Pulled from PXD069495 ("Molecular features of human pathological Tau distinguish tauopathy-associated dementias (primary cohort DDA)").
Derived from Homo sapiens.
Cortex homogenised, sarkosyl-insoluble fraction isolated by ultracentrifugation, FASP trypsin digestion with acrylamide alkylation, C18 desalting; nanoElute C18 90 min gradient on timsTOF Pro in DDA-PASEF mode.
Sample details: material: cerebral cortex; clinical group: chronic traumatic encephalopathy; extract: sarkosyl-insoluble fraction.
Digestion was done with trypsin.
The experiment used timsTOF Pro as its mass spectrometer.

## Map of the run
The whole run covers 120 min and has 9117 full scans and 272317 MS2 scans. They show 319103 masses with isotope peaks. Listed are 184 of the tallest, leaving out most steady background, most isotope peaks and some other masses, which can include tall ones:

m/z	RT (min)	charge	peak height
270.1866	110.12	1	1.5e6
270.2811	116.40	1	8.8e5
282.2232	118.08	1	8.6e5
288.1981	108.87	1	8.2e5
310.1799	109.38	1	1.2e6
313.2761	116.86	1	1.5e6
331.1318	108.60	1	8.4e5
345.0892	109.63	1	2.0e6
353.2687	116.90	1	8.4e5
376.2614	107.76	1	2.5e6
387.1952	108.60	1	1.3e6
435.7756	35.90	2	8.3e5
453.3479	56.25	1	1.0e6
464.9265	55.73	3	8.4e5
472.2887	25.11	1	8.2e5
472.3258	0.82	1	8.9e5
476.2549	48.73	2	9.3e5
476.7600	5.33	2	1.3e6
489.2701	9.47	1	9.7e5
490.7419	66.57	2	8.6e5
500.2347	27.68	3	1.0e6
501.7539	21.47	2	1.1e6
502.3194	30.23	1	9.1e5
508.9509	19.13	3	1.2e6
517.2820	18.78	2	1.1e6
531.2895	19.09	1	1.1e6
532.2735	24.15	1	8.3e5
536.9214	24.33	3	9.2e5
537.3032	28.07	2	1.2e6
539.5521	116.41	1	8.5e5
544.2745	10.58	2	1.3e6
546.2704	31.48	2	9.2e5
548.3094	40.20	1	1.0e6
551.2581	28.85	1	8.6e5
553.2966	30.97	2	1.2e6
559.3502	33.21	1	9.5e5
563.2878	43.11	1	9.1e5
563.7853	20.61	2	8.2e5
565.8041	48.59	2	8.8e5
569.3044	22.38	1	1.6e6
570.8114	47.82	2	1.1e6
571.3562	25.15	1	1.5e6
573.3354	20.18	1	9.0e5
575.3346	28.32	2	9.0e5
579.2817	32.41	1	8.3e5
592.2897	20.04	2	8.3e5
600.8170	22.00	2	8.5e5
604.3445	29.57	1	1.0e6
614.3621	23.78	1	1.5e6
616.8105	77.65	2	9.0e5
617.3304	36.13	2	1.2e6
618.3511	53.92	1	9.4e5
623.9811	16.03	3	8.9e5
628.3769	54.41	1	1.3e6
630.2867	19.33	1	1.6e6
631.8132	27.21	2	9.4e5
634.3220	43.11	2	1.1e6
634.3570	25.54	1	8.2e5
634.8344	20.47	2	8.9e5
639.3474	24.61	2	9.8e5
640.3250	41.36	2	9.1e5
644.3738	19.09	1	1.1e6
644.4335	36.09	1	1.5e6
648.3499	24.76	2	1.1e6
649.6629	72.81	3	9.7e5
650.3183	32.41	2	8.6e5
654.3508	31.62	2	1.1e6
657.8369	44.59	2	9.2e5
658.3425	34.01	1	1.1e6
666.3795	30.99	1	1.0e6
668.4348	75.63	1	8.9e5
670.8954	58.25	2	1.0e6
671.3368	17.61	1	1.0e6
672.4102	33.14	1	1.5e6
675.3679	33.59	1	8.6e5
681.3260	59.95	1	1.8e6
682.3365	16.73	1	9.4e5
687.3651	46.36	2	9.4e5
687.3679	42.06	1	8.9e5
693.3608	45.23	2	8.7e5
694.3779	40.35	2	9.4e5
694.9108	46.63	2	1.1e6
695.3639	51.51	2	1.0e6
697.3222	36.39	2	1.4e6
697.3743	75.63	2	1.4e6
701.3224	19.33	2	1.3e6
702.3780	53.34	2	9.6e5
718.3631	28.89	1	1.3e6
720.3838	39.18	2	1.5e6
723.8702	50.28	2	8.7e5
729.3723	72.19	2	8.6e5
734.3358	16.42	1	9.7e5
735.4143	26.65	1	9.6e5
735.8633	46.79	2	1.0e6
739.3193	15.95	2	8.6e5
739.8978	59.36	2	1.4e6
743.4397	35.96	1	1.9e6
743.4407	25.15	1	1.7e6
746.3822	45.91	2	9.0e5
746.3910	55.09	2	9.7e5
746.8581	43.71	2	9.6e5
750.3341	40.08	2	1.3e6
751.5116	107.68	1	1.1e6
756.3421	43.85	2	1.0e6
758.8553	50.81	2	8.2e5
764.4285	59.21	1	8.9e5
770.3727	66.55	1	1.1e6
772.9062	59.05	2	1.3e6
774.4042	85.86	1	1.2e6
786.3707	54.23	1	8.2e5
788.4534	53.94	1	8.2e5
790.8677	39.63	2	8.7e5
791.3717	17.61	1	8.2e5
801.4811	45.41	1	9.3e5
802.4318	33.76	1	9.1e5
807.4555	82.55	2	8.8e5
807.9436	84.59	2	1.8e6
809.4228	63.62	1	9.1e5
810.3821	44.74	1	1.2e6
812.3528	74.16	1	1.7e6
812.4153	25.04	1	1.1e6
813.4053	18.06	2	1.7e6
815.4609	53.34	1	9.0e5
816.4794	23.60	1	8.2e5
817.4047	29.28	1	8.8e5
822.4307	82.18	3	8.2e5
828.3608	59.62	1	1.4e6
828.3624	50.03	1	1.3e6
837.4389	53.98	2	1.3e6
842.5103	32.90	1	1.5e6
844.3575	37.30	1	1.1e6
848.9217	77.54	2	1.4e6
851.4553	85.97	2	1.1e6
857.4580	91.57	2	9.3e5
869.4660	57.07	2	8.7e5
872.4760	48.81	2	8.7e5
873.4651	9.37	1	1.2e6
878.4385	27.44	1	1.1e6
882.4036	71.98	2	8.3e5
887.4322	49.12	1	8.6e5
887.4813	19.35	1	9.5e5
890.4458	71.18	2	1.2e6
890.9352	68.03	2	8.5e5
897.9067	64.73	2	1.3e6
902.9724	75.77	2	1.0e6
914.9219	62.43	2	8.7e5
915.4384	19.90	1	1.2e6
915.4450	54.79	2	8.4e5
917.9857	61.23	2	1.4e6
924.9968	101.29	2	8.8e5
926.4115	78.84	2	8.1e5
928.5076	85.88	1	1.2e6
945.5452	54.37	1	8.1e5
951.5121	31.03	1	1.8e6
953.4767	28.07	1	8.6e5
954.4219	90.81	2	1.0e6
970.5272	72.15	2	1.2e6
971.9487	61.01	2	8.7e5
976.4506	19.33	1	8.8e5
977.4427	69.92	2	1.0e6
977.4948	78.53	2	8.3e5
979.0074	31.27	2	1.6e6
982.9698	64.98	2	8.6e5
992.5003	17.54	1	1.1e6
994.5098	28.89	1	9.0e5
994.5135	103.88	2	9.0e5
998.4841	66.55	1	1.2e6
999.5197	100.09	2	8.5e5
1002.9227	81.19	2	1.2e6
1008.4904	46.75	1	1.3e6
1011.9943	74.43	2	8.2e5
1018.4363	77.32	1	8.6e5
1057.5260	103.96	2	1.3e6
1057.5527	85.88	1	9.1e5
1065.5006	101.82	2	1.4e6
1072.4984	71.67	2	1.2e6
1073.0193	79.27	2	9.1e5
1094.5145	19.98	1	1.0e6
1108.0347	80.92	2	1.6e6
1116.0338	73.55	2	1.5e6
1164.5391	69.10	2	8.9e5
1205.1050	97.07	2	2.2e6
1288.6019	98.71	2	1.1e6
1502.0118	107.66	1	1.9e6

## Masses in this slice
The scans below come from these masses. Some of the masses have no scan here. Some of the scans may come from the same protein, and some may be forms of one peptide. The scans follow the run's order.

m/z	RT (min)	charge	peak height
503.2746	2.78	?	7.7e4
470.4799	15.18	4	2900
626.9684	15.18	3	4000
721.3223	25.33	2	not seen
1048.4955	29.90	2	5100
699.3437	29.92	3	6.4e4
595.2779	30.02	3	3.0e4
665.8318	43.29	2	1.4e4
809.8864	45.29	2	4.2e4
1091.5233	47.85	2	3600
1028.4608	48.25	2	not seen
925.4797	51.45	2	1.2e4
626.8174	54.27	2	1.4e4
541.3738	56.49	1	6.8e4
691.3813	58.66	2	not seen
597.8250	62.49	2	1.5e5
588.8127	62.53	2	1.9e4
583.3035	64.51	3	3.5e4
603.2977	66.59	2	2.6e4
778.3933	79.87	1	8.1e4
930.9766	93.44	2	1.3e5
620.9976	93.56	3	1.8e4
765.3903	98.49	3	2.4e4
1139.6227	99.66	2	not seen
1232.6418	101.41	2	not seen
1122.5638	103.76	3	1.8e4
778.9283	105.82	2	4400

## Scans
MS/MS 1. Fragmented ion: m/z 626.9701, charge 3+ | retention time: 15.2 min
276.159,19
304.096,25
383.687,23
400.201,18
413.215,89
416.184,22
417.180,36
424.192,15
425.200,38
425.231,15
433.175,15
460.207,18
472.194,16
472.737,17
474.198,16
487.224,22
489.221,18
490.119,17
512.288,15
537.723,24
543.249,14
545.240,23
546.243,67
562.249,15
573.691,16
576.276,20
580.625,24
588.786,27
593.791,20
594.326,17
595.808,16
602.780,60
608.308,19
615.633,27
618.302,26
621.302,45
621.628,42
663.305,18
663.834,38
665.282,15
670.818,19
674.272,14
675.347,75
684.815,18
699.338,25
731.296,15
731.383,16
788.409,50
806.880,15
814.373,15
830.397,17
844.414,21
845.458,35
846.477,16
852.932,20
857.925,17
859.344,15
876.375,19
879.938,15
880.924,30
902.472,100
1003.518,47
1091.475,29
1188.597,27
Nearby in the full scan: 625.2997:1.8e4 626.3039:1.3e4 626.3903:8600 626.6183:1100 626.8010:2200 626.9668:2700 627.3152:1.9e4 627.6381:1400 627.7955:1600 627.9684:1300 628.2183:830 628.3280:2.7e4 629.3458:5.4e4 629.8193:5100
Peptide call: C(pam)EIHHGQTGGIYVHEK
Estimated probability: 0.99
Matched peaks: 276.159 y(2) | 413.215 y(3) | 512.288 y(4) | 675.347 y(5) | 845.458 y(7) | 902.472 y(8) | 1003.518 y(9) | 1188.597 y(11) | 788.409 y(14) 2+ | 852.932 y(15) 2+ | 304.096 b(2) | 417.180 b(3) | 876.375 b(7) | 489.221 b(8) 2+ | 1091.475 b(10) | 546.243 b(10) 2+ | 602.780 b(11) 2+ | 844.414 y(15)-NH3 2+ | 859.344 b(7)-NH3 | 537.723 b(10)-NH3 2+ | 621.302 prec-NH3 3+ | 400.201 internal-YVH | 424.192 internal-HGQT | 460.207 internal-HHGQ

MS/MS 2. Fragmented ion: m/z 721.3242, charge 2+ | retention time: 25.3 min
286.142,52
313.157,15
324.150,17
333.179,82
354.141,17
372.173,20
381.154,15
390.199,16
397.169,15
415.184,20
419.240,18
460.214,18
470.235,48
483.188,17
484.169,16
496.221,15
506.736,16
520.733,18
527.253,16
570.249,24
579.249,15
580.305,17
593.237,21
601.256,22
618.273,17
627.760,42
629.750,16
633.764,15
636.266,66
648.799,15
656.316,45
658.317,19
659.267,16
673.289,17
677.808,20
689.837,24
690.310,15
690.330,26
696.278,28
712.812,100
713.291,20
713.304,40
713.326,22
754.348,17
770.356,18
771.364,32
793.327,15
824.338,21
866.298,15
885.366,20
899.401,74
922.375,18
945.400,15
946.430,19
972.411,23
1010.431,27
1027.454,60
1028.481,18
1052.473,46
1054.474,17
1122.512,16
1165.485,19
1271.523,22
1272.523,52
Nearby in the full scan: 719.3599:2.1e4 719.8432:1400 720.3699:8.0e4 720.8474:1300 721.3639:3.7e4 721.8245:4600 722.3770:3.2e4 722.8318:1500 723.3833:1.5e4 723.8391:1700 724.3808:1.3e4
Peptide call: GIDEQENWHEGK
Estimated probability: 0.99
Matched peaks: 333.179 y(3) | 470.235 y(4) | 656.316 y(5) | 770.356 y(6) | 899.401 y(7) | 1027.454 y(8) | 1271.523 y(10) | 636.266 y(10) 2+ | 286.142 b(3) | 415.184 b(4) | 972.411 b(8) | 1010.431 y(8)-NH3 | 570.249 y(9)-NH3 2+ | 627.760 y(10)-NH3 2+ | 397.169 b(4)-H2O | 712.812 prec-NH3 2+

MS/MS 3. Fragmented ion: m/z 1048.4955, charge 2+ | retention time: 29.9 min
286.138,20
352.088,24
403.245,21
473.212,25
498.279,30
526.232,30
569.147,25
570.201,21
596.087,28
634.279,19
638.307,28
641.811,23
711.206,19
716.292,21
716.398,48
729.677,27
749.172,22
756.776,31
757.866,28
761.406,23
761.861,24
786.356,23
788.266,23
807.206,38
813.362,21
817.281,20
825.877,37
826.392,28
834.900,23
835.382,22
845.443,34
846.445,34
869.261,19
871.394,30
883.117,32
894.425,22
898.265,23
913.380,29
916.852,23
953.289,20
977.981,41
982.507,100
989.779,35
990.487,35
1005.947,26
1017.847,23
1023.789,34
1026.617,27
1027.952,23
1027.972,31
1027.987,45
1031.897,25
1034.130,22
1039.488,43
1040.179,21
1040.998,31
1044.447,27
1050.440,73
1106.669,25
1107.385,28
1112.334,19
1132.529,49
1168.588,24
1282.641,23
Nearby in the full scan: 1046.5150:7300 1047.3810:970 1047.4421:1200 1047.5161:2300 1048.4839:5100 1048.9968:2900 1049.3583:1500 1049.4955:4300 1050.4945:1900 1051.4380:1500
Peptide call: AAGIDEQENWHEGKENIR
Estimated probability: 0.90
Matched peaks: 716.398 y(6) | 845.443 y(7) | 982.507 y(8) | 1168.588 y(9) | 1282.641 y(10) | 641.811 y(10) 2+ | 834.900 y(13) 2+ | 761.861 y(12)-NH3 2+ | 825.877 y(13)-H2O 2+ | 826.392 y(13)-NH3 2+ | 1039.488 prec-H2O 2+ | 286.138 internal-GID | 846.445 y(7) 13C

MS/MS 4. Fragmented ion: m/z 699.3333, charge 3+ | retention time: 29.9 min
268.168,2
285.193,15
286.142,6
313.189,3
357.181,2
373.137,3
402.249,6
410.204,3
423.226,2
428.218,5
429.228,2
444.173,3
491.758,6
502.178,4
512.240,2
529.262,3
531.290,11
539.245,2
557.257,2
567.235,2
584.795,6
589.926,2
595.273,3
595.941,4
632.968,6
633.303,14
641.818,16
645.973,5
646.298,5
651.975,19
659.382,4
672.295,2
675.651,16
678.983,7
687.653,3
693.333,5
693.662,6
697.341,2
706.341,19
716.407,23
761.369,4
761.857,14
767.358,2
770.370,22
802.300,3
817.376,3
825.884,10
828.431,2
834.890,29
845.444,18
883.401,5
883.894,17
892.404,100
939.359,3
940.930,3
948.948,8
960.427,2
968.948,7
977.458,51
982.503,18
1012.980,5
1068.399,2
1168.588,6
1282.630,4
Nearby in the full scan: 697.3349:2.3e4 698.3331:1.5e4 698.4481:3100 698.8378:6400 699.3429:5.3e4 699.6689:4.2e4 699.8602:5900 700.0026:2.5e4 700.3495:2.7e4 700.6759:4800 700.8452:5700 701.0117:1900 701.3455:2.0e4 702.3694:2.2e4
Same neutral mass as scan 3, at another charge and at about the same time. The peaks in common include scan 3's y(6), y(7), y(8), y(9), y(10), y(10) 2+ and y(13) 2+.
Peptide call: AAGIDEQENWHEGKENIR
Estimated probability: 0.99
Matched peaks: 402.249 y(3) | 531.290 y(4) | 659.382 y(5) | 716.407 y(6) | 845.444 y(7) | 423.226 y(7) 2+ | 982.503 y(8) | 491.758 y(8) 2+ | 1168.588 y(9) | 584.795 y(9) 2+ | 1282.630 y(10) | 641.818 y(10) 2+ | 706.341 y(11) 2+ | 770.370 y(12) 2+ | 834.890 y(13) 2+ | 892.404 y(14) 2+ | 948.948 y(15) 2+ | 632.968 y(15) 3+ | 977.458 y(16) 2+ | 651.975 y(16) 3+ | 1012.980 y(17) 2+ | 675.651 y(17) 3+ | 313.189 b(4) | 428.218 b(5) | 557.257 b(6) | 828.431 y(7)-NH3 | 633.303 y(10)-NH3 2+ | 697.341 y(11)-H2O 2+ | 761.369 y(12)-H2O 2+ | 761.857 y(12)-NH3 2+ | 825.884 y(13)-H2O 2+ | 883.401 y(14)-H2O 2+ | 883.894 y(14)-NH3 2+ | 968.948 y(16)-NH3 2+ | 410.204 b(5)-H2O | 539.245 b(6)-H2O | 285.193 a(4) | 529.262 a(6) | 693.333 prec-H2O 3+ | 693.662 prec-NH3 3+ | 286.142 internal-GID | 373.137 internal-DEQ | 502.178 internal-DEQE | 567.235 internal-ENWH

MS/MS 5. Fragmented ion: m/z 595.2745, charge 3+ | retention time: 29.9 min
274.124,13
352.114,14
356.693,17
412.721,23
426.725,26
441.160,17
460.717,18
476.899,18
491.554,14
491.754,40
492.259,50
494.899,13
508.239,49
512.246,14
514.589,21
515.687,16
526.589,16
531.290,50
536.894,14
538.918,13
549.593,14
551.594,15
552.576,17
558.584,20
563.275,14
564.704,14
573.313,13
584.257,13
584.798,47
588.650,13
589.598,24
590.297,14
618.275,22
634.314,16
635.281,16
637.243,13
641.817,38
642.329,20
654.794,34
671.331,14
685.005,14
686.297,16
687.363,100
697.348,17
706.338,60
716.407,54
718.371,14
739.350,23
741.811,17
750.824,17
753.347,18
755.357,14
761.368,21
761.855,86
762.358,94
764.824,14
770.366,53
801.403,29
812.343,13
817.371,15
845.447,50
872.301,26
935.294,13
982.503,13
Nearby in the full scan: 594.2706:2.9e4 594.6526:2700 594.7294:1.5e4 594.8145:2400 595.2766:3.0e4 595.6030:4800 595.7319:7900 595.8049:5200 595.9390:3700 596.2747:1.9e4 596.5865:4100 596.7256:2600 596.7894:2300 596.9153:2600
Relative to scan 3, this peptide measures about 312.17 Da lighter. Shared peaks include that scan's y(6), y(7), y(8) and y(10) 2+.
Peptide call: DEQENWHEGKENIR
Estimated probability: 0.99
Matched peaks: 531.290 y(4) | 716.407 y(6) | 845.447 y(7) | 982.503 y(8) | 491.754 y(8) 2+ | 584.798 y(9) 2+ | 641.817 y(10) 2+ | 706.338 y(11) 2+ | 770.366 y(12) 2+ | 761.368 y(12)-H2O 2+ | 761.855 y(12)-NH3 2+ | 589.598 prec-NH3 3+ | 762.358 y(12)-NH3 2+ 13C

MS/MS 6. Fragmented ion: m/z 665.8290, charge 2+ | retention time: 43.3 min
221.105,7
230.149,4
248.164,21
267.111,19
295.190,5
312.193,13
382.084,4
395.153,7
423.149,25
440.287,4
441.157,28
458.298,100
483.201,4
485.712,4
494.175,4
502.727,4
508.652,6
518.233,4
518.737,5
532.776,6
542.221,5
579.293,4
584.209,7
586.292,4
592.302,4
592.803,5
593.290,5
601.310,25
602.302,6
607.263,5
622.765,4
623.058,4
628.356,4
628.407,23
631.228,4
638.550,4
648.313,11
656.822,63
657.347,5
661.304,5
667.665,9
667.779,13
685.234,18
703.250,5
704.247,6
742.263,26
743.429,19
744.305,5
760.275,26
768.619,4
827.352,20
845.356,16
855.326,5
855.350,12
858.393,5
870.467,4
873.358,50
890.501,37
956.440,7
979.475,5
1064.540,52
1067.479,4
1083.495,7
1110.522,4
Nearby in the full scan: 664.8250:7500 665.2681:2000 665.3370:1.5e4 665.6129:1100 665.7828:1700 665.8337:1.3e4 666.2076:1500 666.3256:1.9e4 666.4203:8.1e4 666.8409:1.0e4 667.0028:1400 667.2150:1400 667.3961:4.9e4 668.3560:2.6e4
Peptide call: EHC(pam)FDGIPITK
Estimated probability: 0.99
Matched peaks: 248.164 y(2) | 458.298 y(4) | 628.407 y(6) | 743.429 y(7) | 890.501 y(8) | 1064.540 y(9) | 532.776 y(9) 2+ | 601.310 y(10) 2+ | 267.111 b(2) | 441.157 b(3) | 703.250 b(5) | 760.275 b(6) | 873.358 b(7) | 485.712 b(8) 2+ | 1083.495 b(9) | 230.149 y(2)-H2O | 440.287 y(4)-H2O | 592.302 y(10)-H2O 2+ | 592.803 y(10)-NH3 2+ | 423.149 b(3)-H2O | 685.234 b(5)-H2O | 742.263 b(6)-H2O | 855.350 b(7)-H2O | 656.822 prec-H2O 2+ | 312.193 internal-PIT | 494.175 internal-C(pam)FDG

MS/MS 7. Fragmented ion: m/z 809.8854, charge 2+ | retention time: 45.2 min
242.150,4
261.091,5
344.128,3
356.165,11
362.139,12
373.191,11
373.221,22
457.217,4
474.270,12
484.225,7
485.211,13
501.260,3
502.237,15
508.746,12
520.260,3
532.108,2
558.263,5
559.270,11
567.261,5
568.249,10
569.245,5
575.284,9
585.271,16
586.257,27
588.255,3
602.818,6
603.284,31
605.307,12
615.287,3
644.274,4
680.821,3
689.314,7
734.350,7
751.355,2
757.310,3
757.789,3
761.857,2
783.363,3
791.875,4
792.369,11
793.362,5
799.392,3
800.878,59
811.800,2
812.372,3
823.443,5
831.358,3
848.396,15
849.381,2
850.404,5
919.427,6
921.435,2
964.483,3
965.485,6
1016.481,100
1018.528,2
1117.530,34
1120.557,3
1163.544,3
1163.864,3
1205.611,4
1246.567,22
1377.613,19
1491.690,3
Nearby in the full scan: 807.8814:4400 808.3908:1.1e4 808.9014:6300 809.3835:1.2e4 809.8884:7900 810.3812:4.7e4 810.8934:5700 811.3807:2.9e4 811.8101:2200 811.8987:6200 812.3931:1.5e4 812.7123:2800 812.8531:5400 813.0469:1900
Peptide call: QLMETPANEMTPTR
Estimated probability: 0.99
Matched peaks: 373.221 y(3) | 474.270 y(4) | 605.307 y(5) | 734.350 y(6) | 848.396 y(7) | 919.427 y(8) | 1016.481 y(9) | 508.746 y(9) 2+ | 1117.530 y(10) | 559.270 y(10) 2+ | 1377.613 y(12) | 689.314 y(12) 2+ | 242.150 b(2) | 373.191 b(3) | 502.237 b(4) | 603.284 b(5) | 1246.567 b(11) | 831.358 y(7)-NH3 | 615.287 y(11)-NH3 2+ | 356.165 b(3)-NH3 | 484.225 b(4)-H2O | 485.211 b(4)-NH3 | 585.271 b(5)-H2O | 586.257 b(5)-NH3 | 575.284 a(5) | 800.878 prec-H2O 2+ | 261.091 internal-ME | 344.128 internal-MET-H2O | 362.139 internal-MET | 644.274 internal-PANEMT

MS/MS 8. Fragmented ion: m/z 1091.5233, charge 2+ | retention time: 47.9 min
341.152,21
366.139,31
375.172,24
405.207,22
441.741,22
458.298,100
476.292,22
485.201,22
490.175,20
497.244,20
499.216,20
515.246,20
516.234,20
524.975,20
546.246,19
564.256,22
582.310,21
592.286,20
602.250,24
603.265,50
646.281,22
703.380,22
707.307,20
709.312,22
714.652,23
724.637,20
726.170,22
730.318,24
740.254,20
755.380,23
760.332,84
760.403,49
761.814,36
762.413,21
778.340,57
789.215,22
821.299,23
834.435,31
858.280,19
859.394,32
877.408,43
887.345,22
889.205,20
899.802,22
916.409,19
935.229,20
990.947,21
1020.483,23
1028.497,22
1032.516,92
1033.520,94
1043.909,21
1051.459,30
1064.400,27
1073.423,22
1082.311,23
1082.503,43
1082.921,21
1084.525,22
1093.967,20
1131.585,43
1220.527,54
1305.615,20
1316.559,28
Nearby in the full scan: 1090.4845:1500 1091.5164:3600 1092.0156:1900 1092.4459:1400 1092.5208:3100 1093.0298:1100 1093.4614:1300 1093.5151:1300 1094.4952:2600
Peptide call: STC(pam)TVGSAVC(pam)VSGQGAC(pam)PTIK
Estimated probability: 0.90
Matched peaks: 458.298 y(4) | 703.380 y(6) | 760.403 y(7) | 1032.516 y(10) | 1131.585 y(11) | 707.307 b(7) | 778.340 b(8) | 877.408 b(9) | 1051.459 b(10) | 760.332 b(8)-H2O | 859.394 b(9)-H2O | 375.172 internal-C(pam)TV | 1033.520 y(10) 13C

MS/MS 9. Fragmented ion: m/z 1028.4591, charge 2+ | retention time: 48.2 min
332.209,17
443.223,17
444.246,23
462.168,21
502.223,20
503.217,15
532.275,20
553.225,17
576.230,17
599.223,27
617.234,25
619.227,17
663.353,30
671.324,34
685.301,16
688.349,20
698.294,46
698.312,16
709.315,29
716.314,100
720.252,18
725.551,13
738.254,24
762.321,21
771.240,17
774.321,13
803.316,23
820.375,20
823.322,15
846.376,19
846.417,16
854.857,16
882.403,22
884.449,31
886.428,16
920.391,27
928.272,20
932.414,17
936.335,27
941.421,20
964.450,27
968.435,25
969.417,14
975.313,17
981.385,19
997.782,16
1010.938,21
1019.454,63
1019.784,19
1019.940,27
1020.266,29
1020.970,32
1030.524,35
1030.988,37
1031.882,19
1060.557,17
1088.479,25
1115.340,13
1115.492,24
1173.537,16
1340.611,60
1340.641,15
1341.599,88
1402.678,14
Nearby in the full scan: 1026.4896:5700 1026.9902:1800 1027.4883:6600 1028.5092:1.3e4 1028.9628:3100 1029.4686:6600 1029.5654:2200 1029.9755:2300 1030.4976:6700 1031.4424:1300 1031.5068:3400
Peptide call: EKEDDVPQFTSAGENFDK
Estimated probability: 0.90
Matched peaks: 709.315 y(6) | 968.435 y(9) | 1115.492 y(10) | 1340.611 y(12) | 502.223 b(4) | 617.234 b(5) | 716.314 b(6) | 941.421 b(8) | 1088.479 b(9) | 599.223 b(5)-H2O | 698.294 b(6)-H2O | 1019.454 prec-H2O 2+ | 1019.940 prec-NH3 2+

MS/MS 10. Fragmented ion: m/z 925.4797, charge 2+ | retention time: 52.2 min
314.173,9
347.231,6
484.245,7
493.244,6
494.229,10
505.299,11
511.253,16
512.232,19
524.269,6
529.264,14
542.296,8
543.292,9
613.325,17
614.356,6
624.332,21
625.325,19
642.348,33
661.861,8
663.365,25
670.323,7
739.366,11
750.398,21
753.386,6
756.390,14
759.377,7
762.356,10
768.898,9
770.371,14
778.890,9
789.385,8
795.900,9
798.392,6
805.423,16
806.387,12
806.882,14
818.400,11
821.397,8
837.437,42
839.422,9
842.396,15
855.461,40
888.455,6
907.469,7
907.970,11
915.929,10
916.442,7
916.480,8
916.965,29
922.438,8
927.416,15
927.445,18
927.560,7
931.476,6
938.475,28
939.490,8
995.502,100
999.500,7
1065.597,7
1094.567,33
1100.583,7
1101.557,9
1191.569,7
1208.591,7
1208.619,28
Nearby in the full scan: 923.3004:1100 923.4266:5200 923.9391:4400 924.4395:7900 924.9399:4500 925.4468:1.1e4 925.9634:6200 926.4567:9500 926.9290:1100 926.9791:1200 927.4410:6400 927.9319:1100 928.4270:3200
Peptide call: ELATNLNVGTSSSAASSLK
Estimated probability: 0.99
Matched peaks: 347.231 y(3) | 505.299 y(5) | 663.365 y(7) | 750.398 y(8) | 837.437 y(9) | 938.475 y(10) | 995.502 y(11) | 1094.567 y(12) | 1208.619 y(13) | 768.898 y(16) 2+ | 314.173 b(3) | 529.264 b(5) | 642.348 b(6) | 756.390 b(7) | 855.461 b(8) | 1191.569 y(13)-NH3 | 795.900 y(17)-NH3 2+ | 511.253 b(5)-H2O | 512.232 b(5)-NH3 | 624.332 b(6)-H2O | 625.325 b(6)-NH3 | 739.366 b(7)-NH3 | 614.356 a(6) | 916.480 prec-H2O 2+ | 916.965 prec-NH3 2+

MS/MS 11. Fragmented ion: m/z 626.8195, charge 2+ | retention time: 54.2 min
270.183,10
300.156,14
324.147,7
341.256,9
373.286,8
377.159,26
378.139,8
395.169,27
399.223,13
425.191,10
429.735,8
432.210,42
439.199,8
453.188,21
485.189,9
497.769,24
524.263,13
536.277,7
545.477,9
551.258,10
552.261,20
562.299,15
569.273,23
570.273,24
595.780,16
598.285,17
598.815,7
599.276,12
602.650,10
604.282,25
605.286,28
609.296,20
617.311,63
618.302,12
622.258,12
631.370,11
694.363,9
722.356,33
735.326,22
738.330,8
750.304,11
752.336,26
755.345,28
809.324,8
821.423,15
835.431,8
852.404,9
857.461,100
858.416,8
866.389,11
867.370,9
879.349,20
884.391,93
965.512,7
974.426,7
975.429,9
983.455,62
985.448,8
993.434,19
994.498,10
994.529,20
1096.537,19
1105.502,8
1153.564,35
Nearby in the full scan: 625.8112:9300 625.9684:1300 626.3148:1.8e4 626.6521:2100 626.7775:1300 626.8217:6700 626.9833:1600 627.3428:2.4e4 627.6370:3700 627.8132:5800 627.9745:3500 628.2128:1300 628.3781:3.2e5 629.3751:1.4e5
Peptide call: VGLVEWHPTTN
Estimated probability: 0.99
Matched peaks: 432.210 y(4) | 569.273 y(5) | 755.345 y(6) | 884.391 y(7) | 983.455 y(8) | 1096.537 y(9) | 1153.564 y(10) | 270.183 b(3) | 821.423 b(7) | 551.258 y(5)-H2O | 738.330 y(6)-NH3 | 866.389 y(7)-H2O | 867.370 y(7)-NH3 | 618.302 prec-NH3 2+ | 300.156 internal-PTT | 399.223 internal-GLVE | 453.188 internal-EWH | 552.261 internal-VEWH

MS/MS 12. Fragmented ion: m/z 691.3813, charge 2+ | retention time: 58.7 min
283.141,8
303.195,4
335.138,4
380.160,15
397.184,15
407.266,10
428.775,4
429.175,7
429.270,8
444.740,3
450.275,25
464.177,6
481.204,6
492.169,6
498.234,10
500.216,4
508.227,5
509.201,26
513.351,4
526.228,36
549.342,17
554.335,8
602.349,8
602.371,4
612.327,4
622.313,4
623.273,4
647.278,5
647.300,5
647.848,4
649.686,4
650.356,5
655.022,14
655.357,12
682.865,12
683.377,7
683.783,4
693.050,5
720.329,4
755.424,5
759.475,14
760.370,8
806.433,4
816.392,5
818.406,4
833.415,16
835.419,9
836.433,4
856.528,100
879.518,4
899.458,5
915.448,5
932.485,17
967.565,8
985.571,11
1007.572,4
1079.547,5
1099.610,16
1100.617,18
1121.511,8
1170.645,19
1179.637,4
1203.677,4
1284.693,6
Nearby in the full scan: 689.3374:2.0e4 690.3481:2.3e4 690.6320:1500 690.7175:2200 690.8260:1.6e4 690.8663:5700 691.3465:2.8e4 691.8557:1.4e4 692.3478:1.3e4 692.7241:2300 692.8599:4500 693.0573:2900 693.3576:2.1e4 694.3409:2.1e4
Peptide call: PNANEPPLVFVGK
Estimated probability: 0.99
Matched peaks: 450.275 y(4) | 549.342 y(5) | 759.475 y(7) | 856.528 y(8) | 428.775 y(8) 2+ | 985.571 y(9) | 1099.610 y(10) | 1170.645 y(11) | 1284.693 y(12) | 283.141 b(3) | 397.184 b(4) | 526.228 b(5) | 623.273 b(6) | 720.329 b(7) | 833.415 b(8) | 932.485 b(9) | 1079.547 b(10) | 967.565 y(9)-H2O | 380.160 b(4)-NH3 | 509.201 b(5)-NH3 | 816.392 b(8)-NH3 | 915.448 b(9)-NH3 | 682.865 prec-NH3 2+ | 407.266 internal-PPLV | 429.175 internal-NANE | 554.335 internal-PPLVF | 1100.617 y(10) 13C

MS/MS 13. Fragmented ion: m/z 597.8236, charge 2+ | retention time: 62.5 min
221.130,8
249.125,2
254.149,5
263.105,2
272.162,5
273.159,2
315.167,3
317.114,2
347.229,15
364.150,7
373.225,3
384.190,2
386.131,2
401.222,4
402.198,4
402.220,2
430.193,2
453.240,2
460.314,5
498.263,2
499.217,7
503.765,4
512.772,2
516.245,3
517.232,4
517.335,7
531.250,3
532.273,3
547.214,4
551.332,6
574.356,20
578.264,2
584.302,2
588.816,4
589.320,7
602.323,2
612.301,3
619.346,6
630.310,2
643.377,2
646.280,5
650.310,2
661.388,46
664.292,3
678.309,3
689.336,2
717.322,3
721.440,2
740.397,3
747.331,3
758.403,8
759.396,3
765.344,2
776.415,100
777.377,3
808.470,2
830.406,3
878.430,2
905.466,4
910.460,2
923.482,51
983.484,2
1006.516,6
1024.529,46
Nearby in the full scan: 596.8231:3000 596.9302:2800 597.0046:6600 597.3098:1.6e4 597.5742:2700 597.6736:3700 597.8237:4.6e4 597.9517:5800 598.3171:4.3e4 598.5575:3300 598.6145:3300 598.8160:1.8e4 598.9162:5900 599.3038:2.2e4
Peptide call: GITFDSGGISIK
Estimated probability: 0.99
Matched peaks: 347.229 y(3) | 460.314 y(4) | 517.335 y(5) | 574.356 y(6) | 661.388 y(7) | 776.415 y(8) | 923.482 y(9) | 1024.529 y(10) | 512.772 y(10) 2+ | 272.162 b(3) | 678.309 b(7) | 643.377 y(7)-H2O | 758.403 y(8)-H2O | 905.466 y(9)-H2O | 453.240 y(9)-H2O 2+ | 1006.516 y(10)-H2O | 503.765 y(10)-H2O 2+ | 254.149 b(3)-H2O | 401.222 b(4)-H2O | 516.245 b(5)-H2O | 717.322 b(8)-H2O | 830.406 b(9)-H2O | 650.310 a(7) | 588.816 prec-H2O 2+ | 221.130 internal-TF-CO | 249.125 internal-TF | 263.105 internal-FD | 315.167 internal-SGGI | 364.150 internal-TFD

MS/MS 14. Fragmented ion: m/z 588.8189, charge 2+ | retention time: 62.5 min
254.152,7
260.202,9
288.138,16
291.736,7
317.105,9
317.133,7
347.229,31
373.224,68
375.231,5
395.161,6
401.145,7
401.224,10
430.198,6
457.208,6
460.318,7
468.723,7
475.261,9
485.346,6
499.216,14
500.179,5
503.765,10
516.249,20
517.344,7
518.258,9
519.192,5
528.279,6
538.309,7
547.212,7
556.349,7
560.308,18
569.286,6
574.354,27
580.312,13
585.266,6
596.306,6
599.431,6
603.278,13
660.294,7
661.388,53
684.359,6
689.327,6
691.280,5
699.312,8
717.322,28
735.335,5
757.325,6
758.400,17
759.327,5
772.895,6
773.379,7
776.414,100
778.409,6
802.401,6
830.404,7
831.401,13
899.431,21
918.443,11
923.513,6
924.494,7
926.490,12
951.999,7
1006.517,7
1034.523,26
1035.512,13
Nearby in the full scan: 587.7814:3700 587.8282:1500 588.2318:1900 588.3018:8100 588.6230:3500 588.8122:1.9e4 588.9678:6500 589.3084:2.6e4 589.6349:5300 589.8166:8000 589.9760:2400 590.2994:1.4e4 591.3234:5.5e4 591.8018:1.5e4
Compared with scan 13, the neutral mass is about 18.01 Da lighter. Shared peaks include that scan's y(3), y(4), y(5), y(6), y(7) and y(8). Shifted by that mass, divided by the ion's charge: scan 13's b(3) to 254.152, b(7) to 660.294, y(10) to 1006.517, y(10) 2+ to 503.765.
Peptide call: GIT(-h2o)FDSGGISIK
Estimated probability: 0.80
Also possible: GITFD(-h2o)SGGISIK - 0.10
Same sequence; the site is what is uncertain.
Matched peaks for the first candidate: 260.202 y(2) | 347.229 y(3) | 460.318 y(4) | 517.344 y(5) | 574.354 y(6) | 661.388 y(7) | 776.414 y(8) | 1006.517 y(10) | 503.765 y(10) 2+ | 560.308 y(11) 2+ | 254.152 b(3) | 401.224 b(4) | 516.249 b(5) | 603.278 b(6) | 660.294 b(7) | 717.322 b(8) | 830.404 b(9) | 556.349 y(6)-H2O | 758.400 y(8)-H2O | 585.266 b(6)-H2O | 699.312 b(8)-H2O | 899.431 b(10)-H2O | 373.224 a(4) | 689.327 a(8) | 580.312 prec-NH3 2+

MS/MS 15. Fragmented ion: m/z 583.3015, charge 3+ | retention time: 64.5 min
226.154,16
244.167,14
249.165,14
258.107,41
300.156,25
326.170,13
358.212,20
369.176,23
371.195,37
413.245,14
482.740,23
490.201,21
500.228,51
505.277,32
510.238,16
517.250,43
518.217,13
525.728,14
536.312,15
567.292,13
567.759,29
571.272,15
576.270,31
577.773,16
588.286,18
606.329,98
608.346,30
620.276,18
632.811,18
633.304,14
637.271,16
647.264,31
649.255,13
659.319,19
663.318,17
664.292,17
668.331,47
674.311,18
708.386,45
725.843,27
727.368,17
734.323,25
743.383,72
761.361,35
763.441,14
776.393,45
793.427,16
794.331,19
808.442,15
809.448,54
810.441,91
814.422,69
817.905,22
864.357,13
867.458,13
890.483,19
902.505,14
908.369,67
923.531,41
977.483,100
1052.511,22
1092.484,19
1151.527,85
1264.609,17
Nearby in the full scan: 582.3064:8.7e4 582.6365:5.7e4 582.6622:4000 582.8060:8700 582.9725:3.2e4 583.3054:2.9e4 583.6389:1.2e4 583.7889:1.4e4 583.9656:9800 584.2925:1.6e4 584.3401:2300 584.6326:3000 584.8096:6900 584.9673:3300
Peptide call: ILADALC(pam)YAHTFNPK
Estimated probability: 0.99
Matched peaks: 244.167 y(2) | 358.212 y(3) | 505.277 y(4) | 606.329 y(5) | 743.383 y(6) | 814.422 y(7) | 977.483 y(8) | 1151.527 y(9) | 576.270 y(9) 2+ | 1264.609 y(10) | 632.811 y(10) 2+ | 668.331 y(11) 2+ | 725.843 y(12) 2+ | 761.361 y(13) 2+ | 817.905 y(14) 2+ | 413.245 b(4) | 226.154 y(2)-H2O | 567.759 y(9)-NH3 2+ | 659.319 y(11)-H2O 2+ | 258.107 internal-ADA | 300.156 internal-LAD | 371.195 internal-LADA | 500.228 internal-HTFN

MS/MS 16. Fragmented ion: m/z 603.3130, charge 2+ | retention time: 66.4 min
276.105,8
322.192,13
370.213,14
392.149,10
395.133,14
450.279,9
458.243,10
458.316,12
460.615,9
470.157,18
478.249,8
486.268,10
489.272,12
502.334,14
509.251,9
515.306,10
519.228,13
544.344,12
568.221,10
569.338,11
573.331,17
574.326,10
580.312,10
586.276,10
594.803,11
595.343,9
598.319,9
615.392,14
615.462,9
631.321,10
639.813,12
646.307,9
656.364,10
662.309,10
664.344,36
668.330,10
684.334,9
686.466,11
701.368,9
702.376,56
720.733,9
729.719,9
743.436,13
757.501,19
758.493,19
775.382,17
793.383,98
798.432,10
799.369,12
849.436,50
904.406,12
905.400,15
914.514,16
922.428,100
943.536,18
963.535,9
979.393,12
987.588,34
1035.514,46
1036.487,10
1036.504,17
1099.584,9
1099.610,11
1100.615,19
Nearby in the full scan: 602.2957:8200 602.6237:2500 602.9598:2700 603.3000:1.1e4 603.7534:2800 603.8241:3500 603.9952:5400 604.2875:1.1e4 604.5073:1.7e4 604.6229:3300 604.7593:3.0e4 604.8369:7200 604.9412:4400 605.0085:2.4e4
Peptide call: GLLEENDIFR
Estimated probability: 0.99
Matched peaks: 322.192 y(2) | 664.344 y(5) | 793.383 y(6) | 922.428 y(7) | 1035.514 y(8) | 775.382 y(6)-H2O | 905.400 y(7)-NH3 | 509.251 y(8)-H2O 2+ | 594.803 prec-NH3 2+

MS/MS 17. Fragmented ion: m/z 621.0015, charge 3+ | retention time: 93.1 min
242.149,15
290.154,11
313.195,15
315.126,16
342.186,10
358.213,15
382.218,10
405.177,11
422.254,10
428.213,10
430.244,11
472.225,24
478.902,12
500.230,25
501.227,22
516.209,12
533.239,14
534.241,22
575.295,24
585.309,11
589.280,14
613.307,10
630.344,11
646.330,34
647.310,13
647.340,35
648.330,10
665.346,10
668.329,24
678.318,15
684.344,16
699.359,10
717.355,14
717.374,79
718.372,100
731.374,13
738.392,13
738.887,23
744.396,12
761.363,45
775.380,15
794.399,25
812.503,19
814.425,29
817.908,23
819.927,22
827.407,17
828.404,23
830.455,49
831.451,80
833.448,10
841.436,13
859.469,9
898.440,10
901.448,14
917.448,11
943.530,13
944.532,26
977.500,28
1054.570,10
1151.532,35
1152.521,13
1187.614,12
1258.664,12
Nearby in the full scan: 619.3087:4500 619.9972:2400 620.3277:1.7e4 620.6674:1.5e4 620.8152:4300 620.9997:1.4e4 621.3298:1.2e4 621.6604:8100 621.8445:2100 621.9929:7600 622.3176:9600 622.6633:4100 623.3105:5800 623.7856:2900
Against scan 15, this peptide measures about 113.10 Da heavier. Recurring here: that scan's y(3), y(7), y(8), y(9), y(11) 2+, y(13) 2+ and y(14) 2+.
Peptide call: LILADALC(pam)YAHTFNPK
Estimated probability: 0.90
Matched peaks: 358.213 y(3) | 814.425 y(7) | 977.500 y(8) | 1151.532 y(9) | 668.329 y(11) 2+ | 761.363 y(13) 2+ | 817.908 y(14) 2+

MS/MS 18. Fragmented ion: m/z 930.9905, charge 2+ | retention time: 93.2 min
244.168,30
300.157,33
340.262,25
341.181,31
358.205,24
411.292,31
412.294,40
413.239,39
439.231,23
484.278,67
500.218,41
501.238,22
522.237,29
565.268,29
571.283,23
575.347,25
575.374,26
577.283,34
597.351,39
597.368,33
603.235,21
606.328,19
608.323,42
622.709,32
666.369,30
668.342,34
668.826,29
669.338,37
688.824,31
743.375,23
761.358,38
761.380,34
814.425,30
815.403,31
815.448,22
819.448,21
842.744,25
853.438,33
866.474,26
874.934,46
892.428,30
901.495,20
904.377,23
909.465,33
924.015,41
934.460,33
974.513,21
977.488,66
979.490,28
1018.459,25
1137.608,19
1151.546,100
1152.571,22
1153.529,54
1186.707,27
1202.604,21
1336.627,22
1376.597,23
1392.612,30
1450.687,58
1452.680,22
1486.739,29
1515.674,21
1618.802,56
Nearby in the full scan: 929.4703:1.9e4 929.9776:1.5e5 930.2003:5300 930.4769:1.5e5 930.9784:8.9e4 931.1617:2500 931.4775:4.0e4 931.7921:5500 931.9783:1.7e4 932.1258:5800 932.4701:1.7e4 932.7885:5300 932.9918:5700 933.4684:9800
Same neutral mass as scan 17, in a different charge state and at about the same time. Shared peaks include scan 17's y(3), y(7), y(8), y(9), y(11) 2+ and y(13) 2+.
Peptide call: LILADALC(pam)YAHTFNPK
Estimated probability: 0.99
Matched peaks: 244.168 y(2) | 358.205 y(3) | 606.328 y(5) | 743.375 y(6) | 814.425 y(7) | 977.488 y(8) | 1151.546 y(9) | 668.342 y(11) 2+ | 1450.687 y(12) | 761.358 y(13) 2+ | 340.262 b(3) | 411.292 b(4) | 597.368 b(6) | 341.181 y(3)-NH3 | 866.474 b(8)-H2O | 300.157 internal-LAD | 413.239 internal-ILAD | 522.237 internal-ALC(pam)Y

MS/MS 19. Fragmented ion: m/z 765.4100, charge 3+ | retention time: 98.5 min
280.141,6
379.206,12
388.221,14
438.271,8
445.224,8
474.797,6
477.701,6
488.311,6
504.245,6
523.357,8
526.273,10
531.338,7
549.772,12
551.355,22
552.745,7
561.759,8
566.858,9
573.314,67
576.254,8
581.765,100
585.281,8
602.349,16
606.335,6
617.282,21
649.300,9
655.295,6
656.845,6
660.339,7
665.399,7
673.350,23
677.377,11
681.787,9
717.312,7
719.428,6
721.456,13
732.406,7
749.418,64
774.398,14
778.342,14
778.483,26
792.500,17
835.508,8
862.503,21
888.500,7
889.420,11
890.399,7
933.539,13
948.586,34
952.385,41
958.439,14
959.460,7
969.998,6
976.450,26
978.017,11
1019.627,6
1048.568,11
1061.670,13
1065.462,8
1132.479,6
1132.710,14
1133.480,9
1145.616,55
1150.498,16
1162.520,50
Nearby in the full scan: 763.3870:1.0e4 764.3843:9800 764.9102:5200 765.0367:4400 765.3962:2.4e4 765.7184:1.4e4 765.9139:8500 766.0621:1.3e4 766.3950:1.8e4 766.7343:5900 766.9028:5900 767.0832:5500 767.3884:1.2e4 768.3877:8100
Peptide call: LNLPINIIGLAPLC(pam)ENM(ox)PSGK
Estimated probability: 0.99
Matched peaks: 388.221 y(4) | 649.300 y(6) | 778.342 y(7) | 952.385 y(8) | 1065.462 y(9) | 1162.520 y(10) | 581.765 y(10) 2+ | 617.282 y(11) 2+ | 438.271 b(4) | 551.355 b(5) | 665.399 b(6) | 778.483 b(7) | 948.586 b(9) | 1061.670 b(10) | 1132.710 b(11) | 585.281 y(11)-CH4SO 2+ | 523.357 a(5)
Another precursor seems to contribute: AAHVFFTDSC(pam)PDALFNELVK, 3+, precursor 765.71. Ions: 280.141 b(3) | 379.206 b(4) | 488.311 y(4) | 602.349 y(5) | 673.350 b(6) | 749.418 y(6) | 774.398 b(7) | 862.503 y(7) | 889.420 b(8) | 933.539 y(8) | 976.450 b(9) | 1048.568 y(9) | 1145.616 y(10) | 1150.498 b(10)

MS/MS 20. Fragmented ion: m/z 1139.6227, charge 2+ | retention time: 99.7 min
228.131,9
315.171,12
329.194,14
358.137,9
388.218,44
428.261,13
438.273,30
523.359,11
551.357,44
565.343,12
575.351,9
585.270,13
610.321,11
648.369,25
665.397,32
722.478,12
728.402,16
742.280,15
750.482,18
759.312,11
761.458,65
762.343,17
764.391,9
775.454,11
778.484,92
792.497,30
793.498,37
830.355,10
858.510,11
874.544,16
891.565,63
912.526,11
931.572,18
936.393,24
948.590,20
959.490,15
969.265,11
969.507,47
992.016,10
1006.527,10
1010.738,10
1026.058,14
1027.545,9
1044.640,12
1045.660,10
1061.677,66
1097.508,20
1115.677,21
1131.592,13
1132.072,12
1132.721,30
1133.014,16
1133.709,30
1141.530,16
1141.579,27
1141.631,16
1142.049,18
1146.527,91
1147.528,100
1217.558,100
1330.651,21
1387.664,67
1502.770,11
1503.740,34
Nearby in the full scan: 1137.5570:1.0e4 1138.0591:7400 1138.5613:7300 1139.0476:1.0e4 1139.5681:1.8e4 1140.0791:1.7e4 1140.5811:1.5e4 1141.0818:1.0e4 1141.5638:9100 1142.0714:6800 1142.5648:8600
Compared with scan 19, the neutral mass is about 15.98 Da lighter. Shared peaks include that scan's b(4), b(5), b(6), b(7), b(9), b(10), b(11) and y(4). Shifted by that mass: that scan's y(8) to 936.393, y(10) to 1146.527.
Peptide call: LNLPINIIGLAPLC(pam)ENMPSGK
Estimated probability: 0.99
Matched peaks: 388.218 y(4) | 762.343 y(7) | 936.393 y(8) | 1146.527 y(10) | 1217.558 y(11) | 1330.651 y(12) | 1387.664 y(13) | 969.507 y(18) 2+ | 1026.058 y(19) 2+ | 228.131 b(2) | 438.273 b(4) | 551.357 b(5) | 665.397 b(6) | 778.484 b(7) | 891.565 b(8) | 948.590 b(9) | 1061.677 b(10) | 1132.721 b(11) | 648.369 b(6)-NH3 | 761.458 b(7)-NH3 | 874.544 b(8)-NH3 | 931.572 b(9)-NH3 | 1044.640 b(10)-NH3 | 1115.677 b(11)-NH3 | 523.359 a(5) | 750.482 a(7) | 759.312 internal-PLC(pam)ENM | 1147.528 y(10) 13C

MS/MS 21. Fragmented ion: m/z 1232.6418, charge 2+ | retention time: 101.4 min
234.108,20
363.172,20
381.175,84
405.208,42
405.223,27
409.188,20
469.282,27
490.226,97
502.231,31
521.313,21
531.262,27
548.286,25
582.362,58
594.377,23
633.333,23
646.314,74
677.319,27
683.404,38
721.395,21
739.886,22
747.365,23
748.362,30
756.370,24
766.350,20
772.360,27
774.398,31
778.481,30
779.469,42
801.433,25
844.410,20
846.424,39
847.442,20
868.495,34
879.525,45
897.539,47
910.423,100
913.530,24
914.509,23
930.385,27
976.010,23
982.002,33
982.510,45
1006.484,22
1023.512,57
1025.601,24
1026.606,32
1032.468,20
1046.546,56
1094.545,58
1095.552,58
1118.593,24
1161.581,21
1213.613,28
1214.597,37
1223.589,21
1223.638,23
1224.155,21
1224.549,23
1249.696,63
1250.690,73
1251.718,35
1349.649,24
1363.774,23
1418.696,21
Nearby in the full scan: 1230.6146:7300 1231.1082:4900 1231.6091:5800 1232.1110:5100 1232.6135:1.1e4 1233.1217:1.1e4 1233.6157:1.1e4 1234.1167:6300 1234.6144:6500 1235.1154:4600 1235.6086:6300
Peptide call: VILNAATLTGAMDVALGSGATGVFTN
Estimated probability: 0.90
Matched peaks: 234.108 y(2) | 381.175 y(3) | 910.423 y(10) | 1023.512 y(11) | 1094.545 y(12) | 582.362 b(6) | 683.404 b(7) | 897.539 b(9) | 1025.601 b(11) | 748.362 y(8)-H2O | 1006.484 y(11)-NH3 | 778.481 b(8)-H2O | 779.469 b(8)-NH3 | 879.525 b(9)-H2O | 1223.638 prec-H2O 2+ | 1095.552 y(12) 13C

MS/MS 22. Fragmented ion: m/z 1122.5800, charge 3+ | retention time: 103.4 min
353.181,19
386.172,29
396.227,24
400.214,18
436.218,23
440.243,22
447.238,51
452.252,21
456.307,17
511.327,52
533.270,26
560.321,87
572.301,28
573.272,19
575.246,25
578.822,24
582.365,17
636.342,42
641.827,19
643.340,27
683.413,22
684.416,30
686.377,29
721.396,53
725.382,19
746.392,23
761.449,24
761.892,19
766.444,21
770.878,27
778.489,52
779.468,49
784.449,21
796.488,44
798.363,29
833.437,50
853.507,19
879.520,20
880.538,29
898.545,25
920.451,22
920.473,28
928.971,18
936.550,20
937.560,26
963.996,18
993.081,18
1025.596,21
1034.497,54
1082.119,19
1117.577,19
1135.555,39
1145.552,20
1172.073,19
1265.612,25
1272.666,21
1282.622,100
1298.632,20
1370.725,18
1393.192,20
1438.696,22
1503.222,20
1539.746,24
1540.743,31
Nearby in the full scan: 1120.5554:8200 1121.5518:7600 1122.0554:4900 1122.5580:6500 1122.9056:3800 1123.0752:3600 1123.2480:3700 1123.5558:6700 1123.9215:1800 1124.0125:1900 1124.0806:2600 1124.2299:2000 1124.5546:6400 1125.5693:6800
Against scan 21, this peptide measures about 901.45 Da heavier. The peaks in common include scan 21's b(6), b(7) and b(11). Moved by the same mass: that scan's y(2) to 1135.555 (y(9) here), y(3) to 1282.622 (y(10) here).
Peptide call: VILNAATLTGAMDVALGSGATGVFTNSSWLWNK
Estimated probability: 0.99
Matched peaks: 447.238 y(3) | 560.321 y(4) | 746.392 y(5) | 833.437 y(6) | 920.473 y(7) | 1034.497 y(8) | 1135.555 y(9) | 1282.622 y(10) | 641.827 y(10) 2+ | 1438.696 y(12) | 1539.746 y(13) | 511.327 b(5) | 582.365 b(6) | 683.413 b(7) | 796.488 b(8) | 1025.596 b(11) | 1370.725 b(14) | 1265.612 y(10)-NH3 | 778.489 b(8)-H2O | 779.468 b(8)-NH3 | 879.520 b(9)-H2O | 936.550 b(10)-H2O | 1540.743 y(13) 13C

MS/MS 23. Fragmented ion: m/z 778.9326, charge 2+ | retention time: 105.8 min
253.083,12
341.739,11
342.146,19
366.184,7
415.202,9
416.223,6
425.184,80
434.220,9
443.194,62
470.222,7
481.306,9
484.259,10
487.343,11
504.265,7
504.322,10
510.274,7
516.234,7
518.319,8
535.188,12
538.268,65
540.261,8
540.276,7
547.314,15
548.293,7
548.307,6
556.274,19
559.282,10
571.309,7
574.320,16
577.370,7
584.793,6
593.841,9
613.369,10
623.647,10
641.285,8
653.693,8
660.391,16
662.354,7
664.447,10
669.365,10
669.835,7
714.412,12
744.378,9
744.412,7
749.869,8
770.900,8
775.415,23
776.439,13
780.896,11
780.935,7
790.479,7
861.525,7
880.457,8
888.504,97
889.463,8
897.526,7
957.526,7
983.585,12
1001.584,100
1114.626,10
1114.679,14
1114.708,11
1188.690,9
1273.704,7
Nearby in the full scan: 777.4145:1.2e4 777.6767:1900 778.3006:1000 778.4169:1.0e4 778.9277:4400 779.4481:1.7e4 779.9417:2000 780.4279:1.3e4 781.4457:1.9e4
Peptide call: NNVDLILATPPFSR
Estimated probability: 0.65
Matched peaks: 775.415 y(7) | 888.504 y(8) | 1001.584 y(9) | 1114.679 y(10) | 443.194 b(4) | 556.274 b(5) | 669.365 b(6) | 983.585 y(9)-H2O | 425.184 b(4)-H2O | 538.268 b(5)-H2O

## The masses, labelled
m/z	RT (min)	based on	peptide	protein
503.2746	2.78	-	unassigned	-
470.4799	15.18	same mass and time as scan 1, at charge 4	C(pam)EIHHGQTGGIYVHEK	FBXO11
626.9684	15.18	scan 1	C(pam)EIHHGQTGGIYVHEK	FBXO11
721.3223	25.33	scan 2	GIDEQENWHEGK	LAP3
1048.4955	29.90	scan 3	AAGIDEQENWHEGKENIR	LAP3
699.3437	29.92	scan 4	AAGIDEQENWHEGKENIR	LAP3
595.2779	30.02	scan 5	DEQENWHEGKENIR	LAP3
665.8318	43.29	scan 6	EHC(pam)FDGIPITK	CORO2B
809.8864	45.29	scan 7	QLMETPANEMTPTR	LAP3
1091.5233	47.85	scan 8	STC(pam)TVGSAVC(pam)VSGQGAC(pam)PTIK	FBXO11
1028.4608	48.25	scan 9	EKEDDVPQFTSAGENFDK	LAP3
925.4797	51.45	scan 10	ELATNLNVGTSSSAASSLK	ARID1A (or a close relative)
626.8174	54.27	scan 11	VGLVEWHPTTN	CORO2B
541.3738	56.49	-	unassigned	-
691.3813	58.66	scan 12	PNANEPPLVFVGK	LAP3
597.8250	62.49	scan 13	GITFDSGGISIK	LAP3
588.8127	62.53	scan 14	GIT(-h2o)FDSGGISIK (site uncertain)	LAP3
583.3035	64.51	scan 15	ILADALC(pam)YAHTFNPK	LAP3
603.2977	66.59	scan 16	GLLEENDIFR	FBXO11
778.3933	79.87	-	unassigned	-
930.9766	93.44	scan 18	LILADALC(pam)YAHTFNPK	LAP3
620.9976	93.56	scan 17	LILADALC(pam)YAHTFNPK	LAP3
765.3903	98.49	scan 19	LNLPINIIGLAPLC(pam)ENM(ox)PSGK	LAP3
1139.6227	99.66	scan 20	LNLPINIIGLAPLC(pam)ENMPSGK	LAP3
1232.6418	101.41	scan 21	VILNAATLTGAMDVALGSGATGVFTN	LAP3
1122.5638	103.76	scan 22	VILNAATLTGAMDVALGSGATGVFTNSSWLWNK	LAP3
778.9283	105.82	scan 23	NNVDLILATPPFSR (uncertain)	ARID1A (or a close relative), if the peptide is right

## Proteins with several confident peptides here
- Scans 1, 8 and 16: 3 peptides of F-box only protein 11 (FBXO11, Q86XK2). These scans cover residues 381-401, 495-510 and 743-752 of its 927 residues.
- Scans 2, 3, 4, 5, 7, 9, 12, 13, 14, 15, 17, 18, 19, 20, 21 and 22: 12 peptides of Cytosol aminopeptidase (LAP3, P28838). These scans cover residues 44-61, 105-122, 201-214, 270-294, 322-342 and 369-417 of its 519 residues.
- Scans 6 and 11: 2 peptides of Coronin-2B (CORO2B, Q9UQ03). These scans cover residues 28-38 and 140-150 of its 480 residues.